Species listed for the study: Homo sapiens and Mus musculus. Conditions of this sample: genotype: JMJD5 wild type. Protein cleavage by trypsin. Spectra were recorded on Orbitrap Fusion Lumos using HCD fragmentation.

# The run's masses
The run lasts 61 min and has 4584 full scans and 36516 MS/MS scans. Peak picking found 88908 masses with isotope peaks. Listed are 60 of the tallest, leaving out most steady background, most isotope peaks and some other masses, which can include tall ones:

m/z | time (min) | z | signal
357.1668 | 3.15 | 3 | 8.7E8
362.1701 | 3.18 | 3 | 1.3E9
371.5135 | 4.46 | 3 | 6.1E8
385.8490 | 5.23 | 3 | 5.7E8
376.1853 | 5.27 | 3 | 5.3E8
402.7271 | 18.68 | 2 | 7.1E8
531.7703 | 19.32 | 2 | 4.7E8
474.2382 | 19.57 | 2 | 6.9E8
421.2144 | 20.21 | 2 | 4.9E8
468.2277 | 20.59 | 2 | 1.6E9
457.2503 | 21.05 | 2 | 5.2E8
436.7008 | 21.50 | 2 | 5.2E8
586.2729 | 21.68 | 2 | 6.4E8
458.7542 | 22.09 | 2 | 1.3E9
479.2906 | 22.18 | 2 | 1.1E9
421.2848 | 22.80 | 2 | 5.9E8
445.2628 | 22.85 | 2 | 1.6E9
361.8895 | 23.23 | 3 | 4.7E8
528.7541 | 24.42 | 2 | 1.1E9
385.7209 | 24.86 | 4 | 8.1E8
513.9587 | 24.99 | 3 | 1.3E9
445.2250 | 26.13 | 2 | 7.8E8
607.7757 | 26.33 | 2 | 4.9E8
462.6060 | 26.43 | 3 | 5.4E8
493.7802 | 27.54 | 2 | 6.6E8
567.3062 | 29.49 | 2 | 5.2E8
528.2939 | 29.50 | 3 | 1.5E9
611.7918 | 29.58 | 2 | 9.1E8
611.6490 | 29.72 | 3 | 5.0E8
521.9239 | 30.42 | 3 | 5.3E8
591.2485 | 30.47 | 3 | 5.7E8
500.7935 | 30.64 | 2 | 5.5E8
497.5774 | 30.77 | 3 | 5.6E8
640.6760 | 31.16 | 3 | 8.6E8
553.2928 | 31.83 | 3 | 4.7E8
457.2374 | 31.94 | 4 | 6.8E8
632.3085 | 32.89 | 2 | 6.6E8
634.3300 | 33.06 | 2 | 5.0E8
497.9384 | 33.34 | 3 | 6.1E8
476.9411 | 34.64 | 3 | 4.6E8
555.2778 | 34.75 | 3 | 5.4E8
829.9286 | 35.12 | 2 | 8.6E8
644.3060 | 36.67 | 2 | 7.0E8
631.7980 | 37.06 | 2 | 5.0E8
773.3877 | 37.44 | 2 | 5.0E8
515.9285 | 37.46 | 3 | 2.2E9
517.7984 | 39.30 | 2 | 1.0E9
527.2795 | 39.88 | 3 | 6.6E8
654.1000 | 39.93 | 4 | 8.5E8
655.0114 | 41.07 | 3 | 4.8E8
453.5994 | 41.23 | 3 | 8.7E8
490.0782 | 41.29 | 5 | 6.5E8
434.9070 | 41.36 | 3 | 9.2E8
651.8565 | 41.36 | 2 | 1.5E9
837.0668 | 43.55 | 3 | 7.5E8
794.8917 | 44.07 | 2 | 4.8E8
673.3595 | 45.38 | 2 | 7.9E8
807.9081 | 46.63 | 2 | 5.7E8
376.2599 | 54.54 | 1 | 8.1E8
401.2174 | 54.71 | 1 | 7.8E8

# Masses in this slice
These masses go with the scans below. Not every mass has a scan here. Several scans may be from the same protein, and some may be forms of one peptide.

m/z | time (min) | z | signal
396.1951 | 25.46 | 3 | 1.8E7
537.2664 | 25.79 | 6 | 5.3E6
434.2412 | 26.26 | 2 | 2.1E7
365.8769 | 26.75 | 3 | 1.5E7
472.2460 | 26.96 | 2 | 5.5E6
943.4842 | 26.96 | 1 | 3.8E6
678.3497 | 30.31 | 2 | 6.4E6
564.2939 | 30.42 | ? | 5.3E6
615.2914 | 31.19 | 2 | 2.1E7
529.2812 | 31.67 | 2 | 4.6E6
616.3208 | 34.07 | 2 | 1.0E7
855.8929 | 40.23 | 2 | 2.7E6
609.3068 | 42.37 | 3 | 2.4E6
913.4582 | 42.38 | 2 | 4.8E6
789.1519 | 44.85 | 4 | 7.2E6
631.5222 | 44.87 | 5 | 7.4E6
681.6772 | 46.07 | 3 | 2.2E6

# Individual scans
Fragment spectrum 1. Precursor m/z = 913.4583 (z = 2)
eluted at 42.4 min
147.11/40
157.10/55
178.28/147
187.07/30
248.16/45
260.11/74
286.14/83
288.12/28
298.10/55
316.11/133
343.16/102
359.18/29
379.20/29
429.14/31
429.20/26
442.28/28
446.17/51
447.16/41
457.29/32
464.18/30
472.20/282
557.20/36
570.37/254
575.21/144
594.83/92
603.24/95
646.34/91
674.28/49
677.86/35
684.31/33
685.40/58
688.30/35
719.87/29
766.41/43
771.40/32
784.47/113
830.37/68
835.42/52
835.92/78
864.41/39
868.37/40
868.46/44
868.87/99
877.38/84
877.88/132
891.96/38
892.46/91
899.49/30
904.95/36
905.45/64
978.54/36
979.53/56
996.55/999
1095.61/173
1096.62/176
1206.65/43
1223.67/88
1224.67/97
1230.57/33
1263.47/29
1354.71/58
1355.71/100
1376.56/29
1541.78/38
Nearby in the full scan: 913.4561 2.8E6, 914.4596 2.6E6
Call: [Carbamyl]-IEGEMQVPDVDIRGPK (fairly high)
Protein: Neuroblast differentiation-associated protein AHNAK (AHNAK, Q09666)
Marked peaks:
147.11 → y1
457.29 → y4
570.37 → y5
685.40 → y6
784.47 → y7
899.49 → y8
996.55 → y9
1095.61 → y10
1223.67 → y11
1354.71 → y12
677.86 → y12^2+
835.42 → y15^2+
157.10 → b1
286.14 → b2
343.16 → b3
472.20 → b4
603.24 → b5
830.37 → b7
978.54 → y9-H2O
979.53 → y9-NH3
1206.65 → y11-NH3
904.95 → parent-NH3^2+
187.07 → int EG
260.11 → int MQ
298.10 → int EGE-H2O
316.11 → int EGE
359.18 → int MQV
446.17 → int GEMQ
447.16 → int EGEM
835.92 → y15^2+ isotope
905.45 → parent-NH3^2+ isotope
1096.62 → y10 isotope
1224.67 → y11 isotope

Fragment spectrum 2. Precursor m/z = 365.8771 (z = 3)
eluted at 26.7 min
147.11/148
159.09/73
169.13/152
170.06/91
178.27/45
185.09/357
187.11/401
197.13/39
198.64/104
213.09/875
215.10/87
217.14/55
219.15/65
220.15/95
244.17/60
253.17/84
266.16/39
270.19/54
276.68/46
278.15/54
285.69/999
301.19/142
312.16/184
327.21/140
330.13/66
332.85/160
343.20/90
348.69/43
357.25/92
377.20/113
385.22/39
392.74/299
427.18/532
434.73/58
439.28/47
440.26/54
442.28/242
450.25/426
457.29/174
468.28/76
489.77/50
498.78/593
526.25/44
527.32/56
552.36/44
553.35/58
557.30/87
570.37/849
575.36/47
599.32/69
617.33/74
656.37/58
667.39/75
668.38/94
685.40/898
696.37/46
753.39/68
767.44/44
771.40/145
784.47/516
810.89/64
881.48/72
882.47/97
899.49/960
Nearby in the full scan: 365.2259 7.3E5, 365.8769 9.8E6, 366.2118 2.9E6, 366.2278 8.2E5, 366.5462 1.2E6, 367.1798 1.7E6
Against scan 1, this peptide measures about 730.29 Da lighter. Shared peaks include that scan's y1, y4, y5, y6, y7 and y8.
Call: VPDVDIRGPK (high)
Protein: Neuroblast differentiation-associated protein AHNAK (AHNAK, Q09666)
Marked peaks:
147.11 → y1
244.17 → y2
301.19 → y3
457.29 → y4
570.37 → y5
285.69 → y5^2+
685.40 → y6
343.20 → y6^2+
784.47 → y7
392.74 → y7^2+
899.49 → y8
450.25 → y8^2+
498.78 → y9^2+
332.85 → y9^3+
197.13 → b2
312.16 → b3
526.25 → b5
439.28 → y4-H2O
440.26 → y4-NH3
553.35 → y5-NH3
667.39 → y6-H2O
668.38 → y6-NH3
767.44 → y7-NH3
881.48 → y8-H2O
882.47 → y8-NH3
489.77 → y9-H2O^2+
169.13 → a2
185.09 → int PD-CO
187.11 → int DV-CO
213.09 → int PD
215.10 → int DV
270.19 → int IR
327.21 → int IRG
330.13 → int DVD
385.22 → int DIR
427.18 → int PDVD
696.37 → int PDVDIR

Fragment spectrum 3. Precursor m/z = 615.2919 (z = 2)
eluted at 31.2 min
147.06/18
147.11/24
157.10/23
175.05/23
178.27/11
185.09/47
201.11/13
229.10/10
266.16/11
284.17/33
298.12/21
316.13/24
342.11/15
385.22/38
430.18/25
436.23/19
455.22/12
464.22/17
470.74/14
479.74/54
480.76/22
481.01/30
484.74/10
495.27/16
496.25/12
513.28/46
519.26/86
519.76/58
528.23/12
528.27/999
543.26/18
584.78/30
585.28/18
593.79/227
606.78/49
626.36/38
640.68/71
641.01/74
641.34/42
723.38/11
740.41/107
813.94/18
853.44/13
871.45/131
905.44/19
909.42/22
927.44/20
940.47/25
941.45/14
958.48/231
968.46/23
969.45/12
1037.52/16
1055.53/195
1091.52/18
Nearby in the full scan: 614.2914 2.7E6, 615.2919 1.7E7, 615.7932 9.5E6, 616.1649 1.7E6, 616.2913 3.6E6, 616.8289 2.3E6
Call: [Carbamyl]-MPSMNIQTHK (fairly high)
Protein: Neuroblast differentiation-associated protein AHNAK (AHNAK, Q09666)
Marked peaks:
147.11 → y1
284.17 → y2
385.22 → y3
513.28 → y4
626.36 → y5
740.41 → y6
871.45 → y7
436.23 → y7^2+
958.48 → y8
479.74 → y8^2+
1055.53 → y9
528.27 → y9^2+
175.05 → b1
266.16 → y2-H2O
495.27 → y4-H2O
496.25 → y4-NH3
723.38 → y6-NH3
853.44 → y7-H2O
940.47 → y8-H2O
941.45 → y8-NH3
470.74 → y8-H2O^2+
1037.52 → y9-H2O
519.26 → y9-H2O^2+
519.76 → y9-NH3^2+
147.06 → a1
606.78 → parent-NH3^2+
157.10 → int PS-CO
185.09 → int PS
298.12 → int PSM-H2O
316.13 → int PSM
430.18 → int PSMN
543.26 → int PSMNI

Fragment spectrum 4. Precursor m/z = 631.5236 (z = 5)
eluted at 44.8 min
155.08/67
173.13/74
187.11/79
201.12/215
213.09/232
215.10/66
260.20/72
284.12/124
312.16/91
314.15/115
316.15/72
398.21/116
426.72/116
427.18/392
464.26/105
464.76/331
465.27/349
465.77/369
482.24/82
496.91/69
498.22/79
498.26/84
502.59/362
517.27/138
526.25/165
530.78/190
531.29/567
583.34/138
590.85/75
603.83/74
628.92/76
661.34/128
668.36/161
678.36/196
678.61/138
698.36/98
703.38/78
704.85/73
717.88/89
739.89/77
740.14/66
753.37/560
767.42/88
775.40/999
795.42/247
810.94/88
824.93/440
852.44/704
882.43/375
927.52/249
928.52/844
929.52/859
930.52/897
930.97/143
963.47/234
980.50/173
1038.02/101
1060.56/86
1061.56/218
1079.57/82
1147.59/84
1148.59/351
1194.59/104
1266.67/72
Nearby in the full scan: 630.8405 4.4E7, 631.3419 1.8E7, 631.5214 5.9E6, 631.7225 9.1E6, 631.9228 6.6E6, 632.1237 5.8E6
Call: GPEVDIRDPKVDIDVPDVDVQGPDWHLK (high)
Protein: Neuroblast differentiation-associated protein AHNAK (AHNAK, Q09666)
Marked peaks:
260.20 → y2
583.34 → y4
698.36 → y5
795.42 → y6
398.21 → y6^2+
852.44 → y7
426.72 → y7^2+
980.50 → y8
1079.57 → y9
1194.59 → y10
704.85 → y12^2+
753.37 → y13^2+
502.59 → y13^3+
155.08 → b2
284.12 → b3
498.22 → b5
882.43 → b8
603.83 → b11^2+
661.34 → b12^2+
717.88 → b13^2+
775.40 → b14^2+
517.27 → b14^3+
824.93 → b15^2+
930.97 → b17^2+
1038.02 → b19^2+
963.47 → y8-NH3
482.24 → y8-NH3^2+
1061.56 → y9-H2O
531.29 → y9-H2O^2+
187.11 → int VD-CO
213.09 → int DP
215.10 → int VD
312.16 → int DVP
427.18 → int DVPD
526.25 → int PDVDV
668.36 → int PKVDID

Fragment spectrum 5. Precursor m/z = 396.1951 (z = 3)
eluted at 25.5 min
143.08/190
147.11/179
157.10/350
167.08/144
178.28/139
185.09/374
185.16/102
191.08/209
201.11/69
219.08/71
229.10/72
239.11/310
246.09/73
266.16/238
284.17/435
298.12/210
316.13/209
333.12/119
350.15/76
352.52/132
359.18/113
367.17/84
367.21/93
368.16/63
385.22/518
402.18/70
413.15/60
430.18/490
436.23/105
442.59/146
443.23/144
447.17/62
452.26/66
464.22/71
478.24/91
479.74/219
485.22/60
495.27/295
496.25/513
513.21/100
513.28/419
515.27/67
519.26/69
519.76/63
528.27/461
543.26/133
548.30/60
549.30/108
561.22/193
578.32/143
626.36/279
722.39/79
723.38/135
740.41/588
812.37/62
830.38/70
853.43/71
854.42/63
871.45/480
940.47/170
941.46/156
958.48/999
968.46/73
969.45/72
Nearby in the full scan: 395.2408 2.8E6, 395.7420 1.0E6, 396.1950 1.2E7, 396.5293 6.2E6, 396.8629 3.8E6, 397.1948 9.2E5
Compared with scan 3, this peptide measures about 43.01 Da lighter. The peaks in common include scan 3's y4, y5, y6, y7, y7^2+, y8, y8^2+ and y9^2+.
Call: MPSMNIQTHK (high)
Protein: Neuroblast differentiation-associated protein AHNAK (AHNAK, Q09666)
Marked peaks:
147.11 → y1
284.17 → y2
385.22 → y3
513.28 → y4
626.36 → y5
740.41 → y6
871.45 → y7
436.23 → y7^2+
958.48 → y8
479.74 → y8^2+
528.27 → y9^2+
352.52 → y9^3+
229.10 → b2
316.13 → b3
447.17 → b4
561.22 → b5
266.16 → y2-H2O
367.21 → y3-H2O
495.27 → y4-H2O
496.25 → y4-NH3
722.39 → y6-H2O
723.38 → y6-NH3
853.43 → y7-H2O
854.42 → y7-NH3
940.47 → y8-H2O
941.46 → y8-NH3
519.26 → y9-H2O^2+
519.76 → y9-NH3^2+
298.12 → b3-H2O
201.11 → a2
157.10 → int PS-CO
167.08 → int PS-H2O
185.09 → int PS
191.08 → int SM-CO
219.08 → int SM
239.11 → int TH
246.09 → int MN
333.12 → int SMN
359.18 → int MNI
367.17 → int QTH
430.18 → int PSMN
543.26 → int PSMNI

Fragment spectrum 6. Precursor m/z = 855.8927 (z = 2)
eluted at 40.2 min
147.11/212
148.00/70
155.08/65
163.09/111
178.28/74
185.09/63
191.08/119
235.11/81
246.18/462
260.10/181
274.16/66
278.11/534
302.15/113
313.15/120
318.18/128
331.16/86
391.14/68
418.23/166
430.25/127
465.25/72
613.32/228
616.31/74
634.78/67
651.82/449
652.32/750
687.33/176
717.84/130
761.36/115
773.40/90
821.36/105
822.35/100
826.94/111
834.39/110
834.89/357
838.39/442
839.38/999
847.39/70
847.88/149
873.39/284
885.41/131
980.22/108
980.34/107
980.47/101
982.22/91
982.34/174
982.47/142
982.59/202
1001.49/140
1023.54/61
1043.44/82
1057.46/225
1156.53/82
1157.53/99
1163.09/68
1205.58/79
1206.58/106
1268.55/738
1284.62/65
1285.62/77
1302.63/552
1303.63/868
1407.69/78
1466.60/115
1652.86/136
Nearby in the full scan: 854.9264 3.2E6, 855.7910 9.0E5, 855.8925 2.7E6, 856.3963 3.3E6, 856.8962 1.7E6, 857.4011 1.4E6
Call: [Carbamyl]-FSMPGFKGEGPDGDVK (fairly high)
Protein: Neuroblast differentiation-associated protein AHNAK (AHNAK, Q09666)
Marked peaks:
147.11 → y1
246.18 → y2
418.23 → y4
687.33 → y7
873.39 → y9
1001.49 → y10
1205.58 → y12
1302.63 → y13
651.82 → y13^2+
191.08 → b1
278.11 → b2
838.39 → b7
1284.62 → y13-H2O
260.10 → b2-H2O
391.14 → b3-H2O
821.36 → b7-NH3
163.09 → a1
847.39 → parent-NH3^2+
302.15 → int PGF
430.25 → int PGFK
616.31 → int PGFKGE
1206.58 → y12 isotope
1285.62 → y13-H2O isotope
1303.63 → y13 isotope

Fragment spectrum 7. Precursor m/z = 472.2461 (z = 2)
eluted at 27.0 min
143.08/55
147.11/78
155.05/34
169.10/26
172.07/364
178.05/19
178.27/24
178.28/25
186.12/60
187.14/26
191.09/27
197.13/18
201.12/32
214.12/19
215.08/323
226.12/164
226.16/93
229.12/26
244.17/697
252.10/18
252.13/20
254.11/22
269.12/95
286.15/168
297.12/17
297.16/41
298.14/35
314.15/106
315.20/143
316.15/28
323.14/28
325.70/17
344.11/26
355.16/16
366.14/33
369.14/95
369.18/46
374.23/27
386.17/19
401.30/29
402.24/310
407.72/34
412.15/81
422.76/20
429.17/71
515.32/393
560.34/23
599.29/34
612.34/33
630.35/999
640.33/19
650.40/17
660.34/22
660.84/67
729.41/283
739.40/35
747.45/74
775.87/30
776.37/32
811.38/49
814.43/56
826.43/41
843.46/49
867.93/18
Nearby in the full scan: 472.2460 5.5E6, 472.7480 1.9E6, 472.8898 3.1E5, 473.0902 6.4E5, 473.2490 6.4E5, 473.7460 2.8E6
Call: [Carbamyl]-GNVDISAPK (fairly high)
Protein: Neuroblast differentiation-associated protein AHNAK (AHNAK, Q09666)
Marked peaks:
147.11 → y1
244.17 → y2
315.20 → y3
402.24 → y4
515.32 → y5
630.35 → y6
729.41 → y7
843.46 → y8
215.08 → b2
314.15 → b3
429.17 → b4
226.16 → y2-H2O
612.34 → y6-H2O
826.43 → y8-NH3
297.12 → b3-NH3
412.15 → b4-NH3
286.15 → a3
169.10 → int AP
186.12 → int NV-CO
201.12 → int IS
214.12 → int NV
229.12 → int DI
298.14 → int DIS-H2O
316.15 → int DIS

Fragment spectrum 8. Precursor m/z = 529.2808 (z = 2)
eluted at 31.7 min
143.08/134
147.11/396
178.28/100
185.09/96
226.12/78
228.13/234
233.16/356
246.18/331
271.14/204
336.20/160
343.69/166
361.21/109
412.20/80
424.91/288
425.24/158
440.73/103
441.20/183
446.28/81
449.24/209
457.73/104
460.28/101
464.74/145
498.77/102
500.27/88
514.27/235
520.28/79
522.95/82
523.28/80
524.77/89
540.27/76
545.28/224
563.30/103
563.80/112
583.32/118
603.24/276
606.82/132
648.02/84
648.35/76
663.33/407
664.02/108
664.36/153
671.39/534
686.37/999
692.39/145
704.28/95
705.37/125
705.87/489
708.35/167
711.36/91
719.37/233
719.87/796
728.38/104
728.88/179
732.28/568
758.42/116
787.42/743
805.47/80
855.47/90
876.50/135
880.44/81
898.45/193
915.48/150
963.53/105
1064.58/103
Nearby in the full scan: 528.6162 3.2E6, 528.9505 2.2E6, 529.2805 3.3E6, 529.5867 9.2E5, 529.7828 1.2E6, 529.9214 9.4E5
Call: [Carbamyl]-VQTPEVDVK (fairly high)
Protein: Neuroblast differentiation-associated protein AHNAK (AHNAK, Q09666)
Marked peaks:
147.11 → y1
246.18 → y2
361.21 → y3
460.28 → y4
686.37 → y6
343.69 → y6^2+
787.42 → y7
915.48 → y8
143.08 → b1
271.14 → b2
898.45 → y8-NH3
449.24 → y8-H2O^2+
520.28 → parent-H2O^2+
441.20 → int PEVD
540.27 → int PEVDV

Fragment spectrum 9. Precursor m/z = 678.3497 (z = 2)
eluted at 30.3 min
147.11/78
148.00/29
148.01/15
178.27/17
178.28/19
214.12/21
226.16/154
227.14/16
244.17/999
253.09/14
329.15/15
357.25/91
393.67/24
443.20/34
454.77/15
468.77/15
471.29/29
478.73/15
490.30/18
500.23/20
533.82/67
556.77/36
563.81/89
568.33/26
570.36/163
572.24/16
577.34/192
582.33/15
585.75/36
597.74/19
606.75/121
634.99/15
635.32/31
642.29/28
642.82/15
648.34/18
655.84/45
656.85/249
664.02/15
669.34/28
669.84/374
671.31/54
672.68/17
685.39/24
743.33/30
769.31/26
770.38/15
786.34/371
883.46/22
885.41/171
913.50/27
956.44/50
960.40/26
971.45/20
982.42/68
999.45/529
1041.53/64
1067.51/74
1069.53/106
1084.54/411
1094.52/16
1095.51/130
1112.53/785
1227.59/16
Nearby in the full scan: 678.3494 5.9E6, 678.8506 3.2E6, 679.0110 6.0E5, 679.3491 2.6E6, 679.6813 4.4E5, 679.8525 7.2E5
Call: [Carbamyl]-GEGREVDVNLPK (medium)
Protein: Neuroblast differentiation-associated protein AHNAK (AHNAK, Q09666), if the peptide is right
Marked peaks:
147.11 → y1
244.17 → y2
357.25 → y3
471.29 → y4
570.36 → y5
685.39 → y6
913.50 → y8
563.81 → y10^2+
443.20 → b4
572.24 → b5
671.31 → b6
786.34 → b7
393.67 → b7^2+
885.41 → b8
999.45 → b9
500.23 → b9^2+
1112.53 → b10
556.77 → b10^2+
226.16 → y2-H2O
227.14 → y2-NH3
769.31 → b7-NH3
982.42 → b9-NH3
1094.52 → b10-H2O
1095.51 → b10-NH3
971.45 → a9
1084.54 → a10
669.34 → parent-H2O^2+
669.84 → parent-NH3^2+
214.12 → int VN
329.15 → int DVN

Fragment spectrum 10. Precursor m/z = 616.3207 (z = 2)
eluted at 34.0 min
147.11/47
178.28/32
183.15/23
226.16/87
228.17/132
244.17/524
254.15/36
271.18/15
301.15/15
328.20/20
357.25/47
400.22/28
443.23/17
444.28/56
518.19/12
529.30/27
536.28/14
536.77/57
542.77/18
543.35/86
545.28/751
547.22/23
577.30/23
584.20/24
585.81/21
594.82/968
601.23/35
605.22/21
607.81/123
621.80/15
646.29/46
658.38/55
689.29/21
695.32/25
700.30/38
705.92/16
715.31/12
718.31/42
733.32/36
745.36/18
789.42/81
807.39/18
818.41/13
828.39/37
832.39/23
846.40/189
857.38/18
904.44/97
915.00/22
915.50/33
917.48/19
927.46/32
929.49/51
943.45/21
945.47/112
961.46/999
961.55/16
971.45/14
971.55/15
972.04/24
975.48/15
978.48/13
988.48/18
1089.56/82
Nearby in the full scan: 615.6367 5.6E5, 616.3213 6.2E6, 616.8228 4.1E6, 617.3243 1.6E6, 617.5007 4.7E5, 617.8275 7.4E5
Call: [Carbamyl]-VKGDMDVSLPK (fairly high)
Protein: Neuroblast differentiation-associated protein AHNAK (AHNAK, Q09666)
Marked peaks:
147.11 → y1
244.17 → y2
357.25 → y3
444.28 → y4
543.35 → y5
658.38 → y6
789.42 → y7
904.44 → y8
961.46 → y9
1089.56 → y10
545.28 → y10^2+
271.18 → b2
328.20 → b3
443.23 → b4
689.29 → b6
988.48 → b9
226.16 → y2-H2O
943.45 → y9-H2O
536.28 → y10-H2O^2+
536.77 → y10-NH3^2+
254.15 → b2-NH3
857.38 → b8-H2O
971.45 → b9-NH3
607.81 → parent-NH3^2+
301.15 → int KGD

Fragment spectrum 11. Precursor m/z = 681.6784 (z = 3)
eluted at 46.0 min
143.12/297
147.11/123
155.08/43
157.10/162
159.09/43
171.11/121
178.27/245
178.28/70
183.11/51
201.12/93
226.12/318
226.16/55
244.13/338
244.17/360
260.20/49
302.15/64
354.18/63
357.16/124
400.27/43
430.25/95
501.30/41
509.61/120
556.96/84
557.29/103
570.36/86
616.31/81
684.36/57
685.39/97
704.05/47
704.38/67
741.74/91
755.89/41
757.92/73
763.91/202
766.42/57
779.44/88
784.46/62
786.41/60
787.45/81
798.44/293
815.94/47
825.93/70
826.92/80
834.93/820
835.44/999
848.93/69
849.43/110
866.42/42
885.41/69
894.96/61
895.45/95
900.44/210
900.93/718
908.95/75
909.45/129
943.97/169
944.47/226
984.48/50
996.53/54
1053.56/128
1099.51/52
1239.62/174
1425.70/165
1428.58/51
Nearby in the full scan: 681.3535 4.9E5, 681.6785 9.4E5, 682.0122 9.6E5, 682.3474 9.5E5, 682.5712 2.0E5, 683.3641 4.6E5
Call: [Carbamyl]-ISMPGFKGEGPDVDVNLPK (fairly high)
Protein: Neuroblast differentiation-associated protein AHNAK (AHNAK, Q09666)
Marked peaks:
147.11 → y1
244.17 → y2
570.36 → y5
685.39 → y6
784.46 → y7
996.53 → y9
1053.56 → y10
1239.62 → y12
684.36 → y13^2+
786.41 → y15^2+
834.93 → y16^2+
556.96 → y16^3+
943.97 → y18^2+
157.10 → b1
244.13 → b2
900.44 → b17^2+
226.16 → y2-H2O
825.93 → y16-H2O^2+
226.12 → b2-H2O
357.16 → b3-H2O
302.15 → int PGF
430.25 → int PGFK
616.31 → int PGFKGE
557.29 → y16^3+ isotope
835.44 → y16^2+ isotope
944.47 → y18^2+ isotope

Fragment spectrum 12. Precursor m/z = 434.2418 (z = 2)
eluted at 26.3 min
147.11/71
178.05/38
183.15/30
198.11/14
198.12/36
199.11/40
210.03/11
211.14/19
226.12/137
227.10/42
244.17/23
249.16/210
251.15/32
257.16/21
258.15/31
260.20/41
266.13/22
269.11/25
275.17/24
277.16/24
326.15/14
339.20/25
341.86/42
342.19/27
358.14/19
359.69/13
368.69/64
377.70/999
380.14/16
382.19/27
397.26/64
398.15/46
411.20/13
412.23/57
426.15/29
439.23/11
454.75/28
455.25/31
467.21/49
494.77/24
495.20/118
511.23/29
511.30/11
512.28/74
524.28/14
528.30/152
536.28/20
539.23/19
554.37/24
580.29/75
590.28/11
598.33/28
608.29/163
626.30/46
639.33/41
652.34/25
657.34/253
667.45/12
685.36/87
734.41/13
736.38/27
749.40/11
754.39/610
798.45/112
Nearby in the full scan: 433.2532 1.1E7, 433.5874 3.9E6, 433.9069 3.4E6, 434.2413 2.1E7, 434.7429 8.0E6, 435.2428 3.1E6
Call: IPEMHLK (high)
Protein: Neuroblast differentiation-associated protein AHNAK (AHNAK, Q09666)
Marked peaks:
147.11 → y1
260.20 → y2
397.26 → y3
528.30 → y4
657.34 → y5
754.39 → y6
377.70 → y6^2+
211.14 → b2
608.29 → b5
639.33 → y5-H2O
736.38 → y6-H2O
368.69 → y6-H2O^2+
590.28 → b5-H2O
183.15 → a2
580.29 → a5
199.11 → int PE-CO
227.10 → int PE
251.15 → int HL
269.11 → int MH
358.14 → int PEM
380.14 → int EMH-H2O
382.19 → int MHL
398.15 → int EMH
495.20 → int PEMH
511.23 → int EMHL

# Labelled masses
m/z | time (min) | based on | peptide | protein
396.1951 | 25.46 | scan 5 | MPSMNIQTHK | AHNAK
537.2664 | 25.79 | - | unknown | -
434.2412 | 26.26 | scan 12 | IPEMHLK | AHNAK
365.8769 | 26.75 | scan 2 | VPDVDIRGPK | AHNAK
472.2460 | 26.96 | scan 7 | [Carbamyl]-GNVDISAPK | AHNAK
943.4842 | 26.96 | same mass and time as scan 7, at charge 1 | [Carbamyl]-GNVDISAPK | AHNAK
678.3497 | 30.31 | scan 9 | [Carbamyl]-GEGREVDVNLPK (uncertain) | AHNAK, if the peptide is right
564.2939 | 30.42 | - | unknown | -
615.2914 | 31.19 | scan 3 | [Carbamyl]-MPSMNIQTHK | AHNAK
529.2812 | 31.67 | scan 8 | [Carbamyl]-VQTPEVDVK | AHNAK
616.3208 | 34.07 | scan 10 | [Carbamyl]-VKGDMDVSLPK | AHNAK
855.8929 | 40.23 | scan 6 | [Carbamyl]-FSMPGFKGEGPDGDVK | AHNAK
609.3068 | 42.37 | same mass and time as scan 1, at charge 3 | [Carbamyl]-IEGEMQVPDVDIRGPK | AHNAK
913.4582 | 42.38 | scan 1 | [Carbamyl]-IEGEMQVPDVDIRGPK | AHNAK
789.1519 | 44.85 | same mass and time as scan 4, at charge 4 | GPEVDIRDPKVDIDVPDVDVQGPDWHLK | AHNAK
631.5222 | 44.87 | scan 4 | GPEVDIRDPKVDIDVPDVDVQGPDWHLK | AHNAK
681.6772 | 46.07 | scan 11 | [Carbamyl]-ISMPGFKGEGPDVDVNLPK | AHNAK

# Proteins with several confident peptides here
- Scans 1, 2, 3, 4, 5, 6, 7, 8, 10, 11 and 12: 10 peptides of Neuroblast differentiation-associated protein AHNAK (AHNAK, Q09666). These scans cover residues 1083-1107, 1569-1578, 2646-2661, 2774-2792, 3105-3115, 3364-3372, 3735-3741 and 4624-4651 of its 5890 residues. Scan 9 may belong here too.